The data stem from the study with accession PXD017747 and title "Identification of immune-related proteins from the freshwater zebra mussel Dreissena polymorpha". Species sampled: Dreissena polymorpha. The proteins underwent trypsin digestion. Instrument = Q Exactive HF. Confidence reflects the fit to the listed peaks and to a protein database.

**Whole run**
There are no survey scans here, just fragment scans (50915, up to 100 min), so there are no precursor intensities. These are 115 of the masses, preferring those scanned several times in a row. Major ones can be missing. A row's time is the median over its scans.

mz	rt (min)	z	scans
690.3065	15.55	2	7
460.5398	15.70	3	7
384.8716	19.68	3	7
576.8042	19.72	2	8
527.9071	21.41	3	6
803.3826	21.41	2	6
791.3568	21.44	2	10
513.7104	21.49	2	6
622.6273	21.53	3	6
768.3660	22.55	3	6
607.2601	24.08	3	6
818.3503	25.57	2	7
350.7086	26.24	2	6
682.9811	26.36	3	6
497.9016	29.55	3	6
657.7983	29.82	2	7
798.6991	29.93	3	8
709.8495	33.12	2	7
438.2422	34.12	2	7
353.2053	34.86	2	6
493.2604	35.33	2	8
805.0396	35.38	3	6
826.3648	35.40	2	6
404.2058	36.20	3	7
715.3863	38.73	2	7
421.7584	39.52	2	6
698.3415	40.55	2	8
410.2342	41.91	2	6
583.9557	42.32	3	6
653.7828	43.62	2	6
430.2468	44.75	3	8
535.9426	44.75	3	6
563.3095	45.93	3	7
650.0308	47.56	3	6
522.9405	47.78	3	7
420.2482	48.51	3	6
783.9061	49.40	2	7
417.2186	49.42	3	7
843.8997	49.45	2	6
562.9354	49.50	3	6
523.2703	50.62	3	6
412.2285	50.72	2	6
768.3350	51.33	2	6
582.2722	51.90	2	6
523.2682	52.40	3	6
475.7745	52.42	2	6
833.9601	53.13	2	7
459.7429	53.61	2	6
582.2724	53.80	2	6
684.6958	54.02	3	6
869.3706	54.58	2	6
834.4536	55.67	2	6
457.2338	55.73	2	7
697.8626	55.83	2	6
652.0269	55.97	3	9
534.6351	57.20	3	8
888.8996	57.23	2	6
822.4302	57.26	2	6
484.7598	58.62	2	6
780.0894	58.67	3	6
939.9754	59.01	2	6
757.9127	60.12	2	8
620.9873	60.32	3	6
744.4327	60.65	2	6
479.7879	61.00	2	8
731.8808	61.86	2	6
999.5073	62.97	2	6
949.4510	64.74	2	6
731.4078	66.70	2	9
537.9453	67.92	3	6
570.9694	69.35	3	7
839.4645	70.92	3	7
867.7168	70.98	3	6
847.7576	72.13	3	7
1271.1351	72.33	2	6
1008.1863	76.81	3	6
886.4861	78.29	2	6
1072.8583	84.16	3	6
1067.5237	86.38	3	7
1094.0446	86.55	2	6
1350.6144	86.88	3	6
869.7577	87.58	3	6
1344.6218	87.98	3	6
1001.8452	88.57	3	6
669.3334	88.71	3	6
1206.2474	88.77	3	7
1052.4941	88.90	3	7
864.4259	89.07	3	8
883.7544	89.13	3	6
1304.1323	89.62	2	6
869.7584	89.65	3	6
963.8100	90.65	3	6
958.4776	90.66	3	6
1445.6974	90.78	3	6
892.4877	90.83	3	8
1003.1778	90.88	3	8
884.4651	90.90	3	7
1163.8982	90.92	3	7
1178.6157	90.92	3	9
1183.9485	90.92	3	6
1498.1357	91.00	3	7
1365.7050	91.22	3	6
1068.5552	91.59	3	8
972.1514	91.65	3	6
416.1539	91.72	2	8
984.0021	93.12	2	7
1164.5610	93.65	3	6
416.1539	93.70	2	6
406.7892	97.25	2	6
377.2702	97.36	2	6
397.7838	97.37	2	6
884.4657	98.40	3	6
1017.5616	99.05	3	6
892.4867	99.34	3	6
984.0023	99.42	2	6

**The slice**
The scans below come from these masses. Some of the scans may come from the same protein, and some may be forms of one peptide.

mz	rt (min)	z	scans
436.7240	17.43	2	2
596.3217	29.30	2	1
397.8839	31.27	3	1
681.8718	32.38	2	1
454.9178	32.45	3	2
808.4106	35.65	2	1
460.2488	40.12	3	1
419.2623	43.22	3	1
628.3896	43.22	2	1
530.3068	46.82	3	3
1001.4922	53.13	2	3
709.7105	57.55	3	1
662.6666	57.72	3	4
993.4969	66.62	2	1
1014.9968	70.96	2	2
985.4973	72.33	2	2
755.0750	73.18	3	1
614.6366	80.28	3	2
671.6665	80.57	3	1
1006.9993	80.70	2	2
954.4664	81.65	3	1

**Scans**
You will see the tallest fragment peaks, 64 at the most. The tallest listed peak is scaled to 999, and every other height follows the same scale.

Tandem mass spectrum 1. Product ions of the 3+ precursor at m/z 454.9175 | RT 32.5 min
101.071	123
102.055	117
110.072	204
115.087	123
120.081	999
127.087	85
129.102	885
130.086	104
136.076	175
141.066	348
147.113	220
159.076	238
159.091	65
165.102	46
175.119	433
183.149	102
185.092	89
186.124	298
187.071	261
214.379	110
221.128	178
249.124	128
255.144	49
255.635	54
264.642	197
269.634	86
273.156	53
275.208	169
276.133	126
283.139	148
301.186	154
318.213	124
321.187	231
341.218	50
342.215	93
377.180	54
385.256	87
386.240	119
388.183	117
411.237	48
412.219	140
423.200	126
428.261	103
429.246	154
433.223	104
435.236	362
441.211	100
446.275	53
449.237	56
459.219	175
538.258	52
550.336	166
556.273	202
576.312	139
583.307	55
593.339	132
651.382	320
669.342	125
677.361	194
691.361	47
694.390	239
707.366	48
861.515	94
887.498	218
Identified fragments: 147.113 -> y1 +K, 318.213 -> y2 +K[+43.0058], 446.275 -> y3 +Q, 593.339 -> y4 +F, 694.390 -> y5 +T, 187.071 -> b2 +AD, 459.219 -> b5 +GKS, 556.273 -> b6 +P, 129.102 -> y1-H2O, 130.086 -> y1-NH3, 301.186 -> y2-NH3, 428.261 -> y3-H2O, 429.246 -> y3-NH3, 576.312 -> y4-NH3, 677.361 -> y5-NH3, 887.498 -> y7-NH3, 441.211 -> b5-H2O, 538.258 -> b6-H2O, 269.634 -> b6-H2O++, 159.076 -> a2, 449.237 -> parent-NH3+++, 255.144 -> int(GKS-H2O), 273.156 -> int(GKS), 377.180 -> int(TFQ), 388.183 -> int(DGKS), 101.071 -> imm Q, 120.081 -> imm F
Best candidate: ADGKSPITFQK[+43.0058]K (0.90)

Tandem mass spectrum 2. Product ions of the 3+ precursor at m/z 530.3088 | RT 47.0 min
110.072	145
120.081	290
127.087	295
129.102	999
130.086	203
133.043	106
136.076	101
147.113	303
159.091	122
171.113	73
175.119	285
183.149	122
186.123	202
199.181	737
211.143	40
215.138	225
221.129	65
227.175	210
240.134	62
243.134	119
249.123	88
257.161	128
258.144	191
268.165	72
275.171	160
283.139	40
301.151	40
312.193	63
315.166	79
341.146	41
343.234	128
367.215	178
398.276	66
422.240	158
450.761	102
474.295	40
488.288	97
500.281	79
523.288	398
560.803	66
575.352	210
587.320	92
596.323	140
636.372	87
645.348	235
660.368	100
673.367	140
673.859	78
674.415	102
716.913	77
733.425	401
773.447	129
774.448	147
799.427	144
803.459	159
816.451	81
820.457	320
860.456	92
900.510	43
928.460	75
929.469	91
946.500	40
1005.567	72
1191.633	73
Identified fragments: 147.113 -> y1 +K, 275.171 -> y2 +Q, 422.240 -> y3 +F, 523.288 -> y4 +T, 636.372 -> y5 +I, 733.425 -> y6 +P, 367.215 -> y6++, 820.457 -> y7 +S, 1005.567 -> y9 +GK, 560.803 -> y10++ +D, 1191.633 -> y11 +A, 596.323 -> y11++, 660.368 -> y12++ +K, 716.913 -> y13++ +L, 398.276 -> b3 +[+43.0058]-LLK, 130.086 -> y1-NH3, 257.161 -> y2-H2O, 258.144 -> y2-NH3, 587.320 -> y11-H2O++, 129.102 -> a1, 183.149 -> int(PI-CO), 186.123 -> int(GK), 211.143 -> int(PI), 215.138 -> int(IT), 221.129 -> int(TF-CO), 249.123 -> int(TF), 301.151 -> int(DGK), 312.193 -> int(PIT), 315.166 -> int(KAD), 120.081 -> imm F
Best candidate: [+43.0058]-LLKADGKSPITFQK (0.45) or LLK[+43.0058]ADGKSPITFQK (0.40)
These differ only in where the modification sits.

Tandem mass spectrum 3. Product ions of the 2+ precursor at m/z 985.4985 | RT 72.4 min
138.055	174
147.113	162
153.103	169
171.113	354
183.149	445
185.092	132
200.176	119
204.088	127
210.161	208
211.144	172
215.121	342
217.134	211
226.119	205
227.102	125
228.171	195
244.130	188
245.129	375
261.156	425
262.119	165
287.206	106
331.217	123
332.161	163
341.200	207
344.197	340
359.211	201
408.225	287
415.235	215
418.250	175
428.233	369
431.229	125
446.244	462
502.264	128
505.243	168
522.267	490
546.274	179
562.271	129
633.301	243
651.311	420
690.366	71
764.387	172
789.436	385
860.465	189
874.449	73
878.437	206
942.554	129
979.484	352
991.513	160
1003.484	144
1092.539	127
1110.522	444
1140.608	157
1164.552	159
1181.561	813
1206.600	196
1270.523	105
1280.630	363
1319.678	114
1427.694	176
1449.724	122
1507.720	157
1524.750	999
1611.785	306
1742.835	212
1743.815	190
Identified fragments: 147.113 -> y1 +K, 261.156 -> y2 +N, 408.225 -> y3 +F, 522.267 -> y4 +N, 651.311 -> y5 +E, 764.387 -> y6 +I, 878.437 -> y7 +N, 979.484 -> y8 +T, 1110.522 -> y9 +M, 1181.561 -> y10 +A, 1280.630 -> y11 +V, 1427.694 -> y12 +F, 1524.750 -> y13 +P, 1611.785 -> y14 +S, 1742.835 -> y15 +M, 228.171 -> b2 +KV, 359.211 -> b3 +M, 446.244 -> b4 +S, 690.366 -> b6 +PF, 789.436 -> b7 +V, 860.465 -> b8 +A, 991.513 -> b9 +M, 1206.600 -> b11 +TN, 1319.678 -> b12 +I, 244.130 -> y2-NH3, 505.243 -> y4-NH3, 633.301 -> y5-H2O, 1507.720 -> y13-NH3, 210.161 -> b2-H2O, 211.144 -> b2-NH3, 341.200 -> b3-H2O, 428.233 -> b4-H2O, 200.176 -> a2, 331.217 -> a3, 418.250 -> a4, 171.113 -> int(VA), 185.092 -> int(SP), 217.134 -> int(PF-CO), 245.129 -> int(PF), 262.119 -> int(NF), 332.161 -> int(SPF), 344.197 -> int(PFV), 415.235 -> int(PFVA), 431.229 -> int(SPFV), 546.274 -> int(PFVAM)
Best candidate: KVMSPFVAMTNIENFNK (0.99)

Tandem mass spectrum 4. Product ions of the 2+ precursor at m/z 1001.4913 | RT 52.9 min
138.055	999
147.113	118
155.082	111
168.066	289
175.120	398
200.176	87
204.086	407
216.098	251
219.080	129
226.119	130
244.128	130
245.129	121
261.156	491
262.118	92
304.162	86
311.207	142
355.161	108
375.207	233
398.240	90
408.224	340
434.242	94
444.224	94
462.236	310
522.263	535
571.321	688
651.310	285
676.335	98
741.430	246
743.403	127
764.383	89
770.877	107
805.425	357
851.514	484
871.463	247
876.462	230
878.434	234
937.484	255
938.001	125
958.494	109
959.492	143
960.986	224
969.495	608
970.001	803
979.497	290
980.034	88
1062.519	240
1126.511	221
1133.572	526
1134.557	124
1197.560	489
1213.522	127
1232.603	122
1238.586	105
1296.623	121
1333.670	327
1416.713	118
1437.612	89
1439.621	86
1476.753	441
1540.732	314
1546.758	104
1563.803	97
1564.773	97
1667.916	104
Against scan 3, the neutral mass is about 31.99 Da heavier. The peaks in common include that scan's y1, y2, y3, y4, y5, y6, y7 and y8. Shifted by that mass: scan 3's b11 to 1238.586.
Identified fragments: 147.113 -> y1 +K, 261.156 -> y2 +N, 408.224 -> y3 +F, 522.263 -> y4 +N, 651.310 -> y5 +E, 764.383 -> y6 +I, 878.434 -> y7 +N, 979.497 -> y8 +T, 1126.511 -> y9 +M[+15.9949], 1197.560 -> y10 +A, 1296.623 -> y11 +V, 1540.732 -> y13 +PF, 770.877 -> y13++, 375.207 -> b3 +KVM[+15.9949], 462.236 -> b4 +S, 805.425 -> b7 +PFV, 876.462 -> b8 +A, 1238.586 -> b11 +M[+15.9949]TN, 676.335 -> b12++ +I, 244.128 -> y2-NH3, 1062.519 -> y9-CH4SO, 1476.753 -> y13-CH4SO, 311.207 -> b3-CH4SO, 398.240 -> b4-CH4SO, 444.224 -> b4-H2O, 741.430 -> b7-CH4SO, 1333.670 -> b12-H2O, 1416.713 -> b13-CH4SO, 200.176 -> a2, 434.242 -> a4, 969.495 -> parent-CH4SO++, 970.001 -> parent-CH4SO++ isotope
Best candidate: KVM[+15.9949]SPFVAM[+15.9949]TNIENFNK (0.99)

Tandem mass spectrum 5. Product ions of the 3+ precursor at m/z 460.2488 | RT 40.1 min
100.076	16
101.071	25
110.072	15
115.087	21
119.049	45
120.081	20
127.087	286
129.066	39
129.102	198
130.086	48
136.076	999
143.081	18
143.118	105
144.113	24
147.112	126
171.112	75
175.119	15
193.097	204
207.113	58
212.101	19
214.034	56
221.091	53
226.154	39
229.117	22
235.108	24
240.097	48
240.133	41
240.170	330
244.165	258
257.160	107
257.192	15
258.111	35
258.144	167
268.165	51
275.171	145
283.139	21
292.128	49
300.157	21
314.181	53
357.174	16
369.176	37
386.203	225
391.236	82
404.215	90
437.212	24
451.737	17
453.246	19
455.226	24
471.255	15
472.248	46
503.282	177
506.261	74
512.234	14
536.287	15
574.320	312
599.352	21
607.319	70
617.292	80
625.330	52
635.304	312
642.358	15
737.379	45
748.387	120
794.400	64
Identified fragments: 147.112 -> y1 +K, 275.171 -> y2 +Q, 404.215 -> y3 +E, 503.282 -> y4 +V, 574.320 -> y5 +A, 737.379 -> y6 +Y, 794.400 -> y7 +G, 143.081 -> b2 +AA, 314.181 -> b3 +K[+43.0058], 472.248 -> b5 +TG, 642.358 -> b7 +LG, 129.102 -> y1-H2O, 130.086 -> y1-NH3, 257.160 -> y2-H2O, 258.144 -> y2-NH3, 386.203 -> y3-H2O, 455.226 -> b5-NH3, 625.330 -> b7-NH3, 115.087 -> a2, 143.118 -> int(GL-CO), 171.112 -> int(GL), 193.097 -> int(GY-CO), 207.113 -> int(YA-CO), 221.091 -> int(GY), 229.117 -> int(VE), 235.108 -> int(YA), 292.128 -> int(GYA), 300.157 -> int(AVE), 357.174 -> int(VEQ), 101.071 -> imm Q, 136.076 -> imm Y
Best candidate: AAK[+43.0058]TGLGYAVEQK (0.85)

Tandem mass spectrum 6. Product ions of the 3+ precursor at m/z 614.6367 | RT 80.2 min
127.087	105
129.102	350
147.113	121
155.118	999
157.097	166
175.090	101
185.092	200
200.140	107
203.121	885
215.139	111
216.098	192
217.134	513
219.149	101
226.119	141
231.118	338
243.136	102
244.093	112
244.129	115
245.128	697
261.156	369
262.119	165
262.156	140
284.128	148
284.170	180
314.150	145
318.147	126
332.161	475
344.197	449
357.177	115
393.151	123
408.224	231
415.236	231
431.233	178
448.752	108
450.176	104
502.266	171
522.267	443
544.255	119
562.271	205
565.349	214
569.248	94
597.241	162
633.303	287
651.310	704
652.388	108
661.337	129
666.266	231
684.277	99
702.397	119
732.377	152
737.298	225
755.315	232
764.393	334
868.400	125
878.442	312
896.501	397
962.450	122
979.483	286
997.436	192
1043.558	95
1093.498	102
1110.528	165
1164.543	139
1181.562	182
Against scan 3, the neutral mass is about 128.09 Da lighter. The peaks in common include scan 3's y3, y4, y5, y6, y7, y8, y9 and y10. Moved by the same mass: that scan's b3 to 231.118 (b2 here), b4 to 318.147 (b3 here), b6 to 562.271 (b5 here), b7 to 661.337 (b6 here), b8 to 732.377 (b7 here).
Identified fragments: 147.113 -> y1 +K, 261.156 -> y2 +N, 408.224 -> y3 +F, 522.267 -> y4 +N, 651.310 -> y5 +E, 764.393 -> y6 +I, 878.442 -> y7 +N, 979.483 -> y8 +T, 1110.528 -> y9 +M, 1181.562 -> y10 +A, 231.118 -> b2 +VM, 318.147 -> b3 +S, 562.271 -> b5 +PF, 661.337 -> b6 +V, 732.377 -> b7 +A, 129.102 -> y1-H2O, 244.129 -> y2-NH3, 633.303 -> y5-H2O, 962.450 -> y8-NH3, 1093.498 -> y9-NH3, 1164.543 -> y10-NH3, 544.255 -> b5-H2O, 203.121 -> a2, 314.150 -> int(SPF-H2O), 332.161 -> int(SPF), 344.197 -> int(PFV), 357.177 -> int(NIE), 415.236 -> int(PFVA)
Best candidate: VMSPFVAMTNIENFNK (0.99)

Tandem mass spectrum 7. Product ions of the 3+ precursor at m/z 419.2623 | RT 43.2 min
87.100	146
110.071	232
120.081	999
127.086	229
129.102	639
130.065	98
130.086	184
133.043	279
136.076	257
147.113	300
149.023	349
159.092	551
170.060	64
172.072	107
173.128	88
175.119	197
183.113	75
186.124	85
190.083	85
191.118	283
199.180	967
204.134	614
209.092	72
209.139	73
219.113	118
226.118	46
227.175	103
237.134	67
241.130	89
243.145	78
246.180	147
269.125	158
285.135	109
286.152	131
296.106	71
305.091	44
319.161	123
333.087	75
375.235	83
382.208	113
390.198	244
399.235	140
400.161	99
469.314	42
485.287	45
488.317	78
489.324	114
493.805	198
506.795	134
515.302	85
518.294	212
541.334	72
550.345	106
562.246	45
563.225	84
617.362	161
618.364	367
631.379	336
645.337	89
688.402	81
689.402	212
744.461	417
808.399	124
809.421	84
Identified fragments: 147.113 -> y1 +K, 204.134 -> y2 +G, 319.161 -> y3 +D, 390.198 -> y4 +A, 518.294 -> y5 +K, 631.379 -> y6 +L, 744.461 -> y7 +L, 493.805 -> y9++ +NK, 550.345 -> y10++ +I, 469.314 -> b8++, 130.086 -> y1-NH3, 186.124 -> y2-H2O, 485.287 -> y9-NH3++, 129.102 -> a1
Best candidate: [+43.0058]-LINKLLKADGK (0.50) or LINK[+43.0058]LLKADGK (0.35)
These differ only in where the modification sits.

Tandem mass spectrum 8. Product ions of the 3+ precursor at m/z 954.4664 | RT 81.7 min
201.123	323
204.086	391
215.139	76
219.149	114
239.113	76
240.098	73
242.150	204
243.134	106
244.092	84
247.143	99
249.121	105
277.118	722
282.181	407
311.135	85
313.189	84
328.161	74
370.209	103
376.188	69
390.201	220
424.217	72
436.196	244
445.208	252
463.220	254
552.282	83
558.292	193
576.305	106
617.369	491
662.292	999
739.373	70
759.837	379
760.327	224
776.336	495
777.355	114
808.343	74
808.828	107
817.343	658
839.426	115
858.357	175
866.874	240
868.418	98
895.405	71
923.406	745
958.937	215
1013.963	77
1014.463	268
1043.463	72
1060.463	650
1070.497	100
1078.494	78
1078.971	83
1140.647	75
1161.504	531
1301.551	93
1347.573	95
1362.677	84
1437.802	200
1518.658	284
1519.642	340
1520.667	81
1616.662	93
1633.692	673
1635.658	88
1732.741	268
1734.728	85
Identified fragments: 436.196 -> y3 +TC[+57.0215]R, 662.292 -> y5 +PE, 776.336 -> y6 +N, 923.406 -> y7 +F, 1060.463 -> y8 +H, 1161.504 -> y9 +T, 1347.573 -> y10 +W, 1518.658 -> y12 +GN, 759.837 -> y12++, 1633.692 -> y13 +N[+0.9840], 817.343 -> y13++, 1732.741 -> y14 +V, 866.874 -> y14++, 958.937 -> y16++ +AL, 201.123 -> b2 +IS, 576.305 -> b5 +VFE, 1616.662 -> y13-NH3, 808.343 -> y13-H2O++, 808.828 -> y13-NH3++, 858.357 -> y14-NH3++, 1013.963 -> y17-H2O++, 1014.463 -> y17-NH3++, 1078.494 -> y18-NH3++, 282.181 -> b3-H2O, 558.292 -> b5-H2O, 215.139 -> int(EL-CO), 219.149 -> int(VF-CO), 239.113 -> int(TH), 242.150 -> int(LQ), 243.134 -> int(EL), 247.143 -> int(VF), 249.121 -> int(FE-CO), 277.118 -> int(FE), 313.189 -> int(QAL), 328.161 -> int(QQA), 370.209 -> int(LQQ), 376.188 -> int(VFE), 390.201 -> int(FEL), 463.220 -> int(SVFE)
Best candidate: ISVFELQQALVN[+0.9840]GNWTHFNPETC[+57.0215]R (0.75) or ISVFELQQALVNGN[+0.9840]WTHFNPETC[+57.0215]R (0.20)
These differ only in where the modification sits.

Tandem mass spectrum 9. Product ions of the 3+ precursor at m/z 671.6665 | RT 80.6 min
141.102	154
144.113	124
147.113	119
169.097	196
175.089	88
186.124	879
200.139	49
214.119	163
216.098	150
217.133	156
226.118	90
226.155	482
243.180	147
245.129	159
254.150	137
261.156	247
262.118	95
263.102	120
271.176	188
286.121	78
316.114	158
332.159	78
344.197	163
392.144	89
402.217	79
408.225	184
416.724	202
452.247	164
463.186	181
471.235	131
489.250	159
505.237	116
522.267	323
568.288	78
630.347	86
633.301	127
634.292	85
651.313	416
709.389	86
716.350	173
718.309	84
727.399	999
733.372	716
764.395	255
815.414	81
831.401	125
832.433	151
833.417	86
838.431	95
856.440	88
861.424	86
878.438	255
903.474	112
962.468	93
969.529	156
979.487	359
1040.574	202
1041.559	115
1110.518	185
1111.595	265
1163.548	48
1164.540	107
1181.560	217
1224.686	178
Against scan 3, the neutral mass is about 43.00 Da heavier. The peaks in common include that scan's y3, y4, y5, y6, y7, y8, y9 and y10. Shifted by that mass: scan 3's b3 to 402.217, b4 to 489.250, b6 to 733.372, b7 to 832.433, b8 to 903.474.
Identified fragments: 147.113 -> y1 +K, 261.156 -> y2 +N, 408.225 -> y3 +F, 522.267 -> y4 +N, 651.313 -> y5 +E, 764.395 -> y6 +I, 878.438 -> y7 +N, 979.487 -> y8 +T, 1110.518 -> y9 +M, 1181.560 -> y10 +A, 271.176 -> b2 +[+43.0058]-KV, 402.217 -> b3 +M, 489.250 -> b4 +S, 245.129 -> b4++, 733.372 -> b6 +PF, 832.433 -> b7 +V, 416.724 -> b7++, 903.474 -> b8 +A, 452.247 -> b8++, 568.288 -> b10++ +MT, 505.237 -> y4-NH3, 633.301 -> y5-H2O, 962.468 -> y8-NH3, 1163.548 -> y10-H2O, 1164.540 -> y10-NH3, 254.150 -> b2-NH3, 471.235 -> b4-H2O, 716.350 -> b6-NH3, 815.414 -> b7-NH3, 144.113 -> a1, 243.180 -> a2, 216.098 -> int(TN), 262.118 -> int(NF), 332.159 -> int(SPF), 344.197 -> int(PFV)
Best candidate: [+43.0058]-KVMSPFVAMTNIENFNK (0.80) or K[+43.0058]VMSPFVAMTNIENFNK (0.10)
These differ only in where the modification sits.

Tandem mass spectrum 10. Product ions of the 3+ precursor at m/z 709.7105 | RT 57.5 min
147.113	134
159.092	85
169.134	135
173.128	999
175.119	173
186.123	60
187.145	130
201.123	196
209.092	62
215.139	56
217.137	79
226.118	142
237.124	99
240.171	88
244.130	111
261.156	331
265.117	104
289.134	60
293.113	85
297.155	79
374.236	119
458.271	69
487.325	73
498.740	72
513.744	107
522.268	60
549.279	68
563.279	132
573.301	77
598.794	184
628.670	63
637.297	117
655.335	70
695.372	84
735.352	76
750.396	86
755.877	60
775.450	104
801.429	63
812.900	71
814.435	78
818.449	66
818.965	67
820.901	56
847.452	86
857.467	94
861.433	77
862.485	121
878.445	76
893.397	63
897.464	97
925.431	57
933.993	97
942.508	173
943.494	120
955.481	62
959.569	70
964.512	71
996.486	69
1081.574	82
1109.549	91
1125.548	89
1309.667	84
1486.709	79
Identified fragments: 147.113 -> y1 +K, 261.156 -> y2 +N, 374.236 -> y3 +I, 487.325 -> y4 +L, 818.449 -> y6 +C[+57.0215]K[+43.0058], 201.123 -> b2 +SI, 513.744 -> b9++, 1125.548 -> b10 +V, 563.279 -> b10++, 598.794 -> b11++ +A, 1309.667 -> b12 +L, 655.335 -> b12++, 735.352 -> b13++ +C[+57.0215], 820.901 -> b14++ +K[+43.0058], 933.993 -> b16++ +LI, 244.130 -> y2-NH3, 801.429 -> y6-NH3, 955.481 -> y16-NH3++, 173.128 -> a2
Best candidate: SIC[+57.0215]SHLRDGVALC[+57.0215]K[+43.0058]LINK (0.90)

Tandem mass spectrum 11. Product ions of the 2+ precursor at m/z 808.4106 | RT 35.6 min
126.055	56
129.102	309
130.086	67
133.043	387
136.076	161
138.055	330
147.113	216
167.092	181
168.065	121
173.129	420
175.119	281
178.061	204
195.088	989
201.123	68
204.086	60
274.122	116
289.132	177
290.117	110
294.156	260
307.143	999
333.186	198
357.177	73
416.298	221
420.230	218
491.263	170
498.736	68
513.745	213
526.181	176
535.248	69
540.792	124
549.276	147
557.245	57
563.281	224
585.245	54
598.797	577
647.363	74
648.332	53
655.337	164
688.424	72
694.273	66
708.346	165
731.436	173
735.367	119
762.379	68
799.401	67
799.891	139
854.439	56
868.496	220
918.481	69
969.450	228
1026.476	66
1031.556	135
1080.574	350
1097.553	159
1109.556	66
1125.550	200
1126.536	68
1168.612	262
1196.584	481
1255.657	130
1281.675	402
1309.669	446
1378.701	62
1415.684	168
Against scan 10, this peptide measures about 511.30 Da lighter. The peaks in common include scan 10's b2, b9++, b10, b10++, b11++, b12, b12++ and y1. Shifted by that mass: scan 10's y6 to 307.143 (y2 here).
Identified fragments: 147.113 -> y1 +K, 307.143 -> y2 +C[+57.0215], 420.230 -> y3 +L, 491.263 -> y4 +A, 647.363 -> y6 +GV, 762.379 -> y7 +D, 918.481 -> y8 +R, 1031.556 -> y9 +L, 1168.612 -> y10 +H, 1255.657 -> y11 +S, 1415.684 -> y12 +C[+57.0215], 708.346 -> y12++, 201.123 -> b2 +SI, 585.245 -> b5 +C[+57.0215]SH, 854.439 -> b7 +LR, 969.450 -> b8 +D, 1026.476 -> b9 +G, 513.745 -> b9++, 1125.550 -> b10 +V, 563.281 -> b10++, 1196.584 -> b11 +A, 598.797 -> b11++, 1309.669 -> b12 +L, 655.337 -> b12++, 129.102 -> y1-H2O, 130.086 -> y1-NH3, 289.132 -> y2-H2O, 290.117 -> y2-NH3, 173.129 -> a2, 1097.553 -> a10, 1281.675 -> a12, 799.401 -> parent-H2O++, 799.891 -> parent-NH3++, 274.122 -> int(IC[+57.0215]), 133.043 -> imm C(cam)
Best candidate: SIC[+57.0215]SHLRDGVALC[+57.0215]K (0.90)

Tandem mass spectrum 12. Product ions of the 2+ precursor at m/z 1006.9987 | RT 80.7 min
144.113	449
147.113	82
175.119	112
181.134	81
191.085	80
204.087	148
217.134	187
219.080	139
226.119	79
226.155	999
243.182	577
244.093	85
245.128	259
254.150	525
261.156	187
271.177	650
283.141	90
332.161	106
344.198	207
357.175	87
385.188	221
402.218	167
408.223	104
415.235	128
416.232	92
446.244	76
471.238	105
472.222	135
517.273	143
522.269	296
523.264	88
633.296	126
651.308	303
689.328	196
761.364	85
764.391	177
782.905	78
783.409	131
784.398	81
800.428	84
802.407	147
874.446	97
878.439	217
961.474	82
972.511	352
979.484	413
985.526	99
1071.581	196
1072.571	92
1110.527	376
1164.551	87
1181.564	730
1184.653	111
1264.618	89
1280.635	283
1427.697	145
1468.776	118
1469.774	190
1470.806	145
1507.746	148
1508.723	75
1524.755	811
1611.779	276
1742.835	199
Against scan 3, this peptide measures about 43.00 Da heavier. Shared peaks include that scan's y8, y9, y10, y11, y12, y13, y14 and y15. Shifted by that mass: that scan's b2 to 271.177, b3 to 402.218.
Identified fragments: 147.113 -> y1 +K, 261.156 -> y2 +N, 408.223 -> y3 +F, 522.269 -> y4 +N, 651.308 -> y5 +E, 764.391 -> y6 +I, 878.439 -> y7 +N, 979.484 -> y8 +T, 1110.527 -> y9 +M, 1181.564 -> y10 +A, 1280.635 -> y11 +V, 1427.697 -> y12 +F, 1524.755 -> y13 +P, 1611.779 -> y14 +S, 1742.835 -> y15 +M, 271.177 -> b2 +K[+43.0058]V, 402.218 -> b3 +M, 633.296 -> y5-H2O, 961.474 -> y8-H2O, 1164.551 -> y10-NH3, 254.150 -> b2-NH3, 385.188 -> b3-NH3, 471.238 -> b4-H2O, 472.222 -> b4-NH3, 144.113 -> a1, 243.182 -> a2, 191.085 -> int(MS-CO), 217.134 -> int(PF-CO), 219.080 -> int(MS), 244.093 -> int(EN), 245.128 -> int(PF), 332.161 -> int(SPF), 344.198 -> int(PFV), 357.175 -> int(NIE), 415.235 -> int(PFVA)
Best candidate: K[+43.0058]VMSPFVAMTNIENFNK (0.85)

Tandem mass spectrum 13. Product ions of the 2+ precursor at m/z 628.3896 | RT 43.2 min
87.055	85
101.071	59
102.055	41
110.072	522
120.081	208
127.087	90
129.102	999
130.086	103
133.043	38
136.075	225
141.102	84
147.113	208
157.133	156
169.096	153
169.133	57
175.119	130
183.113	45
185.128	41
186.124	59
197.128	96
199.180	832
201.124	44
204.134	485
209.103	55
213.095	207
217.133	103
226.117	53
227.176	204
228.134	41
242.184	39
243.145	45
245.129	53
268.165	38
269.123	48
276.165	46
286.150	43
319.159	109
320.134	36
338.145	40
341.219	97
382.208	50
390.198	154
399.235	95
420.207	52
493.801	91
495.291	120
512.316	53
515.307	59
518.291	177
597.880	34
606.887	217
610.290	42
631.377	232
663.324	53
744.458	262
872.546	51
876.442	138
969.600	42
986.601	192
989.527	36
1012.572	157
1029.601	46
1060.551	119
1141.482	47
Identified fragments: 147.113 -> y1 +K, 204.134 -> y2 +G, 319.159 -> y3 +D, 390.198 -> y4 +A, 518.291 -> y5 +K, 631.377 -> y6 +L, 744.458 -> y7 +L, 1029.601 -> y9 +NK[+43.0058], 515.307 -> y9++, 227.176 -> b2 +LI, 341.219 -> b3 +N, 512.316 -> b4 +K[+43.0058], 129.102 -> y1-H2O, 130.086 -> y1-NH3, 186.124 -> y2-H2O, 1012.572 -> y9-NH3, 495.291 -> b4-NH3, 199.180 -> a2, 399.235 -> int(INK[+43.0058]), 87.055 -> imm N
Best candidate: LINK[+43.0058]LLKADGK (0.90)

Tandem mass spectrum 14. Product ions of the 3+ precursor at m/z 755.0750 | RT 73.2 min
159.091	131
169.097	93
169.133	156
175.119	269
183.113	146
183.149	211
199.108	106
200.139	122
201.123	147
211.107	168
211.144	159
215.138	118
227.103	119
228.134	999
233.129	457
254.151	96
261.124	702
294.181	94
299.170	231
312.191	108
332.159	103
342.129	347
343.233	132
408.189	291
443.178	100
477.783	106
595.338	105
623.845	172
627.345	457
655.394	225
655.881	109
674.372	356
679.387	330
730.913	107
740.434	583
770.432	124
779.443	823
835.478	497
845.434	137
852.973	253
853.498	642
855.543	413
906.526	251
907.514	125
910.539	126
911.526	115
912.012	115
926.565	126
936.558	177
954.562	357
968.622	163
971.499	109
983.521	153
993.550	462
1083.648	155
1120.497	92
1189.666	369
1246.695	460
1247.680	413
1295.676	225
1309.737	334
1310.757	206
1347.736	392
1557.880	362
Identified fragments: 175.119 -> y1 +R, 679.387 -> y5, 835.478 -> y7 +GV, 993.550 -> y9 +SA, 1189.666 -> y11 +PV, 595.338 -> y11++, 1246.695 -> y12 +G, 623.845 -> y12++, 1347.736 -> y13 +T, 674.372 -> y13++, 730.913 -> y14++ +L, 1557.880 -> y15 +P, 779.443 -> y15++, 852.973 -> y16++ +F, 228.134 -> b2 +LN, 299.170 -> b3 +A, 770.432 -> y15-H2O++, 211.107 -> b2-NH3, 200.139 -> a2, 169.097 -> int(AP), 183.149 -> int(PL-CO), 211.144 -> int(PL), 215.138 -> int(LT), 233.129 -> int(PY-CO), 254.151 -> int(GPV), 261.124 -> int(PY), 294.181 -> int(PLT-H2O), 312.191 -> int(PLT), 332.159 -> int(APY), 408.189 -> int(PYF)
Best candidate: LNAPYFPLTGPVSAGVYVNKR (0.90)

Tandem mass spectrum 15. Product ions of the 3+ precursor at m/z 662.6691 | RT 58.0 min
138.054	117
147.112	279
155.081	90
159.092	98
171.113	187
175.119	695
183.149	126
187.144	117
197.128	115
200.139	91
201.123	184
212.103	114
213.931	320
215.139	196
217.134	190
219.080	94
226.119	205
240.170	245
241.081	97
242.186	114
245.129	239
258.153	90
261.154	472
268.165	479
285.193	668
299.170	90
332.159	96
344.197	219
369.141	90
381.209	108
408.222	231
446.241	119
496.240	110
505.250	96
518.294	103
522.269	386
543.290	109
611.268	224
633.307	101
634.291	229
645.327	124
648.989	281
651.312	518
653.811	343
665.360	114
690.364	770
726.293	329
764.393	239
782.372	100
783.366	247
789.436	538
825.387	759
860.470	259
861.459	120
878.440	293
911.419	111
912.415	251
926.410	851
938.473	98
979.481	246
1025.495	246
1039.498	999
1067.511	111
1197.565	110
Against scan 4, the neutral mass is about 15.98 Da lighter. Recurring here: scan 4's y2, y3, y4, y5, y6, y7, y8 and y10. Shifted by that mass: scan 4's b7 to 789.436, b8 to 860.470.
Identified fragments: 147.112 -> y1 +K, 261.154 -> y2 +N, 408.222 -> y3 +F, 522.269 -> y4 +N, 651.312 -> y5 +E, 764.393 -> y6 +I, 878.440 -> y7 +N, 979.481 -> y8 +T, 1197.565 -> y10 +AM[+15.9949], 446.241 -> b4, 543.290 -> b5 +P, 690.364 -> b6 +F, 789.436 -> b7 +V, 860.470 -> b8 +A, 505.250 -> y4-NH3, 633.307 -> y5-H2O, 634.291 -> y5-NH3, 911.419 -> b16-H2O++, 332.159 -> int(SPF), 344.197 -> int(PFV)
Best candidate: KVMSPFVAM[+15.9949]TNIENFNK (0.99)

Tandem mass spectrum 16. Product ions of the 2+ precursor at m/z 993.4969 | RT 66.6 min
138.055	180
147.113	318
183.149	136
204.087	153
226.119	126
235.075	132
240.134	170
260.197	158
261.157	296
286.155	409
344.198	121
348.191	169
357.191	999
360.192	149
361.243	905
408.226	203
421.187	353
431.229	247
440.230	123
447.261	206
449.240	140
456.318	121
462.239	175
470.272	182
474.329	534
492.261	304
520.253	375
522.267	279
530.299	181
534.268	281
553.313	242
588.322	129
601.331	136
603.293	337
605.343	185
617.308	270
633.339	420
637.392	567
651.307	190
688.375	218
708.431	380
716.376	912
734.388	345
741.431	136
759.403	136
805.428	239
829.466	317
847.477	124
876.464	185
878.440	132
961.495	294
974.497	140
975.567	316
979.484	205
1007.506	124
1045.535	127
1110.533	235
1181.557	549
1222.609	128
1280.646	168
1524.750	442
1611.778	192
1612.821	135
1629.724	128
Same neutral mass as scan 15, at another charge, but 9 min later. A modification may sit on another residue here, which would move the fragments between the two sites. Recurring here: that scan's y1, y2, y3, y4, y5, y7 and y8.
Identified fragments: 147.113 -> y1 +K, 261.157 -> y2 +N, 408.226 -> y3 +F, 522.267 -> y4 +N, 651.307 -> y5 +E, 878.440 -> y7 +NI, 979.484 -> y8 +T, 1110.533 -> y9 +M, 1181.557 -> y10 +A, 1280.646 -> y11 +V, 1524.750 -> y13 +PF, 1611.778 -> y14 +S, 462.239 -> b4, 805.428 -> b7 +PFV, 876.464 -> b8 +A, 1007.506 -> b9 +M, 1222.609 -> b11 +TN, 357.191 -> b3-H2O, 741.431 -> b7-CH4SO, 603.293 -> b11-NH3++, 961.495 -> parent-CH4SO++, 344.198 -> int(PFV), 431.229 -> int(SPFV)
Best candidate: KVM[+15.9949]SPFVAMTNIENFNK (0.99)

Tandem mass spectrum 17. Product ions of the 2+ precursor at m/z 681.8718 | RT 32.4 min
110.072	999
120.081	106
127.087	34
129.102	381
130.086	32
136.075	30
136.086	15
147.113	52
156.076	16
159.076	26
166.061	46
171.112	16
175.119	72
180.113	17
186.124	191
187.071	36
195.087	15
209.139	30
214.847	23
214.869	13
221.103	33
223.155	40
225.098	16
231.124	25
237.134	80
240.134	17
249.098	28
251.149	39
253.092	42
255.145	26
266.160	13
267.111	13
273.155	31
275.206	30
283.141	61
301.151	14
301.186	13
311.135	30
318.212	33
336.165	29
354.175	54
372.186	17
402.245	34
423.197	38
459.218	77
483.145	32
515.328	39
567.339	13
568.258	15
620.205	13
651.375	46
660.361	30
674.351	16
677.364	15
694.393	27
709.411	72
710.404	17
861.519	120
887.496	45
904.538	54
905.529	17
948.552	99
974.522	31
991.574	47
The same neutral mass as scan 1, at another charge and at about the same time. Recurring here: that scan's b2, b5, y1, y2 and y5.
Identified fragments: 147.113 -> y1 +K, 318.212 -> y2 +K[+43.0058], 694.393 -> y5 +TFQ, 904.538 -> y7 +PI, 991.574 -> y8 +S, 187.071 -> b2 +AD, 372.186 -> b4 +GK, 459.218 -> b5 +S, 129.102 -> y1-H2O, 130.086 -> y1-NH3, 301.186 -> y2-NH3, 677.364 -> y5-NH3, 887.496 -> y7-NH3, 974.522 -> y8-NH3, 354.175 -> b4-H2O, 159.076 -> a2, 120.081 -> imm F
Best candidate: ADGKSPITFQK[+43.0058]K (0.80)

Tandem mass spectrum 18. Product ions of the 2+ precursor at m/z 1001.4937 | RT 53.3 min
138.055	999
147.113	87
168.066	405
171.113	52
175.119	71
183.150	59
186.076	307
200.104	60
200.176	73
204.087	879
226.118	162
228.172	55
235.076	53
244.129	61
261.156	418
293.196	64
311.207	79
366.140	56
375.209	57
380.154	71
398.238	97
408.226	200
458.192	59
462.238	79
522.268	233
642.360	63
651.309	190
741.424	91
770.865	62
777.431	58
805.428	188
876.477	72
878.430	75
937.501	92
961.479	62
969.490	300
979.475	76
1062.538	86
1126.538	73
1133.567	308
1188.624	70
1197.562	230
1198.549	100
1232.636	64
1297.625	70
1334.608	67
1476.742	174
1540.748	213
Same precursor as scan 4 and at about the same time. The peaks in common include scan 4's y3, y4, y5, y7, y8, y10, y13 and y13++.
Identified fragments: 147.113 -> y1 +K, 261.156 -> y2 +N, 408.226 -> y3 +F, 522.268 -> y4 +N, 651.309 -> y5 +E, 878.430 -> y7 +NI, 979.475 -> y8 +T, 1126.538 -> y9 +M[+15.9949], 1197.562 -> y10 +A, 1540.748 -> y13 +PFV, 770.865 -> y13++, 228.172 -> b2 +KV, 375.209 -> b3 +M[+15.9949], 462.238 -> b4 +S, 805.428 -> b7 +PFV, 876.477 -> b8 +A, 244.129 -> y2-NH3, 961.479 -> y8-H2O, 1133.567 -> y10-CH4SO, 1232.636 -> y11-CH4SO, 1476.742 -> y13-CH4SO, 311.207 -> b3-CH4SO, 398.238 -> b4-CH4SO, 642.360 -> b6-CH4SO, 200.176 -> a2, 777.431 -> a7, 969.490 -> parent-CH4SO++
Best candidate: KVM[+15.9949]SPFVAM[+15.9949]TNIENFNK (0.99)

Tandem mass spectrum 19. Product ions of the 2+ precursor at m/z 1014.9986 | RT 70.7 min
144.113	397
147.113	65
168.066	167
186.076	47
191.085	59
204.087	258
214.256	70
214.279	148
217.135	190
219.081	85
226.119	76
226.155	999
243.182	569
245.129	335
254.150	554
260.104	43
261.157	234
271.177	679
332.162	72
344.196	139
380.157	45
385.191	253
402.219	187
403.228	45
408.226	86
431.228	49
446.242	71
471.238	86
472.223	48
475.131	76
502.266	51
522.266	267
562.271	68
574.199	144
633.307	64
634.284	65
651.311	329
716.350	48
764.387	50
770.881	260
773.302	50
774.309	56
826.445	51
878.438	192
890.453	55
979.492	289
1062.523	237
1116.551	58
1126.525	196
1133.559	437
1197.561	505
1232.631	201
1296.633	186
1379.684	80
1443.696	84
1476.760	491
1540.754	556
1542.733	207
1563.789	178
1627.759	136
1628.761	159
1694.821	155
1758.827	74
Against scan 12, the neutral mass is about 16.00 Da heavier. Recurring here: scan 12's y1, y2, y3, y4, y5, y6, y7 and y8. Moved by the same mass: that scan's y9 to 1126.525, y10 to 1197.561, y11 to 1296.633, y12 to 1443.696, y13 to 1540.754.
Identified fragments: 147.113 -> y1 +K, 261.157 -> y2 +N, 408.226 -> y3 +F, 522.266 -> y4 +N, 651.311 -> y5 +E, 764.387 -> y6 +I, 878.438 -> y7 +N, 979.492 -> y8 +T, 1126.525 -> y9 +M[+15.9949], 1197.561 -> y10 +A, 1296.633 -> y11 +V, 1443.696 -> y12 +F, 1540.754 -> y13 +P, 770.881 -> y13++, 1758.827 -> y15 +MS, 271.177 -> b2 +K[+43.0058]V, 402.219 -> b3 +M, 633.307 -> b11++, 634.284 -> y5-NH3, 1062.523 -> y9-CH4SO, 1232.631 -> y11-CH4SO, 1476.760 -> y13-CH4SO, 1563.789 -> y14-CH4SO, 1694.821 -> y15-CH4SO, 254.150 -> b2-NH3, 385.191 -> b3-NH3, 471.238 -> b4-H2O, 472.223 -> b4-NH3, 716.350 -> b6-NH3, 1133.559 -> b10-H2O, 144.113 -> a1, 243.182 -> a2, 191.085 -> int(MS-CO), 217.135 -> int(PF-CO), 219.081 -> int(MS), 245.129 -> int(PF), 332.162 -> int(SPF), 344.196 -> int(PFV), 431.228 -> int(SPFV), 562.271 -> int(PFVAM[+15.9949])
Best candidate: K[+43.0058]VMSPFVAM[+15.9949]TNIENFNK (0.80) or [+43.0058]-KVMSPFVAM[+15.9949]TNIENFNK (0.10)
These differ only in where the modification sits.

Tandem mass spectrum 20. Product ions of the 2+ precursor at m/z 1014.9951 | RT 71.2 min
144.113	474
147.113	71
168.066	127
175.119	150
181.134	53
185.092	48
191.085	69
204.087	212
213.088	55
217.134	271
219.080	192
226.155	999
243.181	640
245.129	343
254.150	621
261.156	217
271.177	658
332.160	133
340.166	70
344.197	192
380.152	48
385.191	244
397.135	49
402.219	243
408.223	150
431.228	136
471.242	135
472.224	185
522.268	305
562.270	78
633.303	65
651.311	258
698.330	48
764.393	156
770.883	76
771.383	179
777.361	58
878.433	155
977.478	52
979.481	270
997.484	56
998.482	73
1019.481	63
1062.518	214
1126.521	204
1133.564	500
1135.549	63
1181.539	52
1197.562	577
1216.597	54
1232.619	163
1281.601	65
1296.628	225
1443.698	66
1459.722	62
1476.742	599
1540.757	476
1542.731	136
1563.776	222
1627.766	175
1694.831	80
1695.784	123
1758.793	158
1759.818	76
Relative to scan 12, the neutral mass is about 15.99 Da heavier. Shared peaks include that scan's y1, y2, y3, y4, y5, y6, y7 and y8. Moved by the same mass: that scan's y9 to 1126.521, y10 to 1197.562, y11 to 1296.628, y12 to 1443.698, y13 to 1540.757.
Identified fragments: 147.113 -> y1 +K, 261.156 -> y2 +N, 408.223 -> y3 +F, 522.268 -> y4 +N, 651.311 -> y5 +E, 764.393 -> y6 +I, 878.433 -> y7 +N, 979.481 -> y8 +T, 1126.521 -> y9 +M[+15.9949], 1197.562 -> y10 +A, 1296.628 -> y11 +V, 1443.698 -> y12 +F, 1540.757 -> y13 +P, 770.883 -> y13++, 1627.766 -> y14 +S, 1758.793 -> y15 +M, 271.177 -> b2 +K[+43.0058]V, 402.219 -> b3 +M, 633.303 -> b11++, 1062.518 -> y9-CH4SO, 1476.742 -> y13-CH4SO, 1563.776 -> y14-CH4SO, 1694.831 -> y15-CH4SO, 254.150 -> b2-NH3, 385.191 -> b3-NH3, 471.242 -> b4-H2O, 472.224 -> b4-NH3, 1133.564 -> b10-H2O, 144.113 -> a1, 243.181 -> a2, 185.092 -> int(SP), 191.085 -> int(MS-CO), 217.134 -> int(PF-CO), 219.080 -> int(MS), 245.129 -> int(PF), 332.160 -> int(SPF), 344.197 -> int(PFV), 431.228 -> int(SPFV), 562.270 -> int(PFVAM[+15.9949])
Best candidate: K[+43.0058]VMSPFVAM[+15.9949]TNIENFNK (0.85)

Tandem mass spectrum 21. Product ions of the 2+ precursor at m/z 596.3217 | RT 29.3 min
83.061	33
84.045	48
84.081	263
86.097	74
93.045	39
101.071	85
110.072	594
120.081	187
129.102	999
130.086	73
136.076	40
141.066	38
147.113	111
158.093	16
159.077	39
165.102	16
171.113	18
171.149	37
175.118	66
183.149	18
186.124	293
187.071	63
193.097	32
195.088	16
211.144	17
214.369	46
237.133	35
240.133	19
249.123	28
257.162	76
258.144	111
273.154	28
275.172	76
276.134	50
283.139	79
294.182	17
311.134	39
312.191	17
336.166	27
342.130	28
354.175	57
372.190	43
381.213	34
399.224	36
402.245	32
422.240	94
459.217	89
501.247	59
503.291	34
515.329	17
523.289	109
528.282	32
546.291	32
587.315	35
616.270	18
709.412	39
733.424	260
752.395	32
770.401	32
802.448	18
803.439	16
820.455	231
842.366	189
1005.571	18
Relative to scan 1, this peptide measures about 171.10 Da lighter. The peaks in common include that scan's b2, b5 and y1. Moved by the same mass: that scan's y3 to 275.172 (y2 here), y4 to 422.240 (y3 here), y5 to 523.289 (y4 here).
Identified fragments: 147.113 -> y1 +K, 275.172 -> y2 +Q, 422.240 -> y3 +F, 523.289 -> y4 +T, 733.424 -> y6 +PI, 820.455 -> y7 +S, 1005.571 -> y9 +GK, 503.291 -> y9++, 187.071 -> b2 +AD, 372.190 -> b4 +GK, 459.217 -> b5 +S, 770.401 -> b8 +PIT, 129.102 -> y1-H2O, 130.086 -> y1-NH3, 257.162 -> y2-H2O, 258.144 -> y2-NH3, 802.448 -> y7-H2O, 803.439 -> y7-NH3, 354.175 -> b4-H2O, 752.395 -> b8-H2O, 159.077 -> a2, 587.315 -> parent-H2O++, 273.154 -> int(GKS), 294.182 -> int(PIT-H2O), 312.191 -> int(PIT), 399.224 -> int(SPIT), 84.045 -> imm Q-NH3, 84.081 -> imm K-NH3, 86.097 -> imm L/I, 101.071 -> imm Q, 120.081 -> imm F
Best candidate: ADGKSPITFQK (0.99)

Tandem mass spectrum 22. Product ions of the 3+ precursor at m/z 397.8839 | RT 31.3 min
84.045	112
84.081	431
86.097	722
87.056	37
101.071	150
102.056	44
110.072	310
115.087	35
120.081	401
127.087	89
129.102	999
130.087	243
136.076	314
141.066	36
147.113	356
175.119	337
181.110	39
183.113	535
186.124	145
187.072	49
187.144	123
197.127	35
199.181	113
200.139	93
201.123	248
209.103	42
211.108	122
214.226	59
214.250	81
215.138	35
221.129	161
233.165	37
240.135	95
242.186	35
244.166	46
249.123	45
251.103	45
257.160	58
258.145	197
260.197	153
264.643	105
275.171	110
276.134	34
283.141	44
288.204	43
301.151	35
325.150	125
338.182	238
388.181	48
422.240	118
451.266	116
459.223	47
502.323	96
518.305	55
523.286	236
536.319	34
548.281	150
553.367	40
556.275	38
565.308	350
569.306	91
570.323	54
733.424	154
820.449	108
Same neutral mass as scan 21, at another charge, but 2 min later. The peaks in common include scan 21's b2, b5, y1, y2, y3, y4, y6 and y7.
Identified fragments: 147.113 -> y1 +K, 275.171 -> y2 +Q, 422.240 -> y3 +F, 523.286 -> y4 +T, 733.424 -> y6 +PI, 820.449 -> y7 +S, 187.072 -> b2 +AD, 459.223 -> b5 +GKS, 556.275 -> b6 +P, 129.102 -> y1-H2O, 130.087 -> y1-NH3, 257.160 -> y2-H2O, 258.145 -> y2-NH3, 301.151 -> int(DGK), 388.181 -> int(DGKS), 84.045 -> imm Q-NH3, 84.081 -> imm K-NH3, 86.097 -> imm L/I, 101.071 -> imm Q, 120.081 -> imm F
Best candidate: ADGKSPITFQK (0.99)

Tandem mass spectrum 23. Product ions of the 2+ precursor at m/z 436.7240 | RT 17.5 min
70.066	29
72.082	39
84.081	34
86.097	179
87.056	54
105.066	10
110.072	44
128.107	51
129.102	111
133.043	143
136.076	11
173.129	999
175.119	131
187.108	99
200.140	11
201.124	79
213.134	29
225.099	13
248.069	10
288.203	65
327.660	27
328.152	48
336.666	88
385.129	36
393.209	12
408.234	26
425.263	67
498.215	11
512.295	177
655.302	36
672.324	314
Compared with scan 11, the neutral mass is about 743.37 Da lighter. Recurring here: that scan's b2. Shifted by that mass, divided by the ion's charge: that scan's y11 to 512.295 (y4 here), y12 to 672.324 (y5 here), y12++ to 336.666 (y5++ here).
Identified fragments: 175.119 -> y1 +R, 288.203 -> y2 +L, 425.263 -> y3 +H, 512.295 -> y4 +S, 672.324 -> y5 +C[+57.0215], 336.666 -> y5++, 393.209 -> y6++ +I, 201.124 -> b2 +SI, 408.234 -> y3-NH3, 655.302 -> y5-NH3, 327.660 -> y5-H2O++, 328.152 -> y5-NH3++, 173.129 -> a2, 225.099 -> int(SH), 248.069 -> int(C[+57.0215]S), 385.129 -> int(C[+57.0215]SH), 498.215 -> int(IC[+57.0215]SH), 86.097 -> imm L/I, 110.072 -> imm H, 133.043 -> imm C(cam)
Best candidate: SIC[+57.0215]SHLR (0.99)

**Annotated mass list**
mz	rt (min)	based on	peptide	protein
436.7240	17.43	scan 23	SIC[+57.0215]SHLR	Calponin-homology (CH) domain-containing protein (A0A9D4S1G5)
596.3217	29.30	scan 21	ADGKSPITFQK	Calponin-homology (CH) domain-containing protein (A0A9D4S1G5)
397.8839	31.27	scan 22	ADGKSPITFQK	Calponin-homology (CH) domain-containing protein (A0A9D4S1G5)
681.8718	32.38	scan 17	ADGKSPITFQK[+43.0058]K (uncertain)	Calponin-homology (CH) domain-containing protein (A0A9D4S1G5), if the peptide is right
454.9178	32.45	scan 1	ADGKSPITFQK[+43.0058]K	Calponin-homology (CH) domain-containing protein (A0A9D4S1G5)
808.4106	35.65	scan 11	SIC[+57.0215]SHLRDGVALC[+57.0215]K	Calponin-homology (CH) domain-containing protein (A0A9D4S1G5)
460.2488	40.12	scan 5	AAK[+43.0058]TGLGYAVEQK	Calponin-homology (CH) domain-containing protein (A0A9D4S1G5)
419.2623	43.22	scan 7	[+43.0058]-LINKLLKADGK (site uncertain)	Calponin-homology (CH) domain-containing protein (A0A9D4S1G5)
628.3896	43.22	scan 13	LINK[+43.0058]LLKADGK	Calponin-homology (CH) domain-containing protein (A0A9D4S1G5)
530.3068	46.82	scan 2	[+43.0058]-LLKADGKSPITFQK (site uncertain)	Calponin-homology (CH) domain-containing protein (A0A9D4S1G5)
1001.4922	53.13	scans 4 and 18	KVM[+15.9949]SPFVAM[+15.9949]TNIENFNK	Calponin-homology (CH) domain-containing protein (A0A9D4S1G5)
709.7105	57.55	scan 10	SIC[+57.0215]SHLRDGVALC[+57.0215]K[+43.0058]LINK	Calponin-homology (CH) domain-containing protein (A0A9D4S1G5)
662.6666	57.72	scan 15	KVMSPFVAM[+15.9949]TNIENFNK	Calponin-homology (CH) domain-containing protein (A0A9D4S1G5)
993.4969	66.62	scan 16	KVM[+15.9949]SPFVAMTNIENFNK	Calponin-homology (CH) domain-containing protein (A0A9D4S1G5)
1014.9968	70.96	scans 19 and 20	K[+43.0058]VMSPFVAM[+15.9949]TNIENFNK	Calponin-homology (CH) domain-containing protein (A0A9D4S1G5)
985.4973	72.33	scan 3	KVMSPFVAMTNIENFNK	Calponin-homology (CH) domain-containing protein (A0A9D4S1G5)
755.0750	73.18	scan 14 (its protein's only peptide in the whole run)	LNAPYFPLTGPVSAGVYVNKR	Lipid transport open beta-sheet domain-containing protein (A0A9D4CVH9) (rests on one peptide)
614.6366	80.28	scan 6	VMSPFVAMTNIENFNK	Calponin-homology (CH) domain-containing protein (A0A9D4S1G5)
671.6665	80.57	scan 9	[+43.0058]-KVMSPFVAMTNIENFNK (site uncertain)	Calponin-homology (CH) domain-containing protein (A0A9D4S1G5)
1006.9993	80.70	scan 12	K[+43.0058]VMSPFVAMTNIENFNK	Calponin-homology (CH) domain-containing protein (A0A9D4S1G5)
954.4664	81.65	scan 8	ISVFELQQALVN[+0.9840]GNWTHFNPETC[+57.0215]R (site uncertain)	EF-hand domain-containing protein (A0A9D4BVA5)

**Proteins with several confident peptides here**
- Scans 1, 2, 3, 4, 5, 6, 7, 9, 10, 11, 12, 13, 15, 16, 18, 19, 20, 21, 22 and 23: 10 peptides of Calponin-homology (CH) domain-containing protein (DPMN_010357, A0A9D4S1G5). These scans cover residues 7-19 and 58-106 of its 166 residues. Scan 17 may belong here too.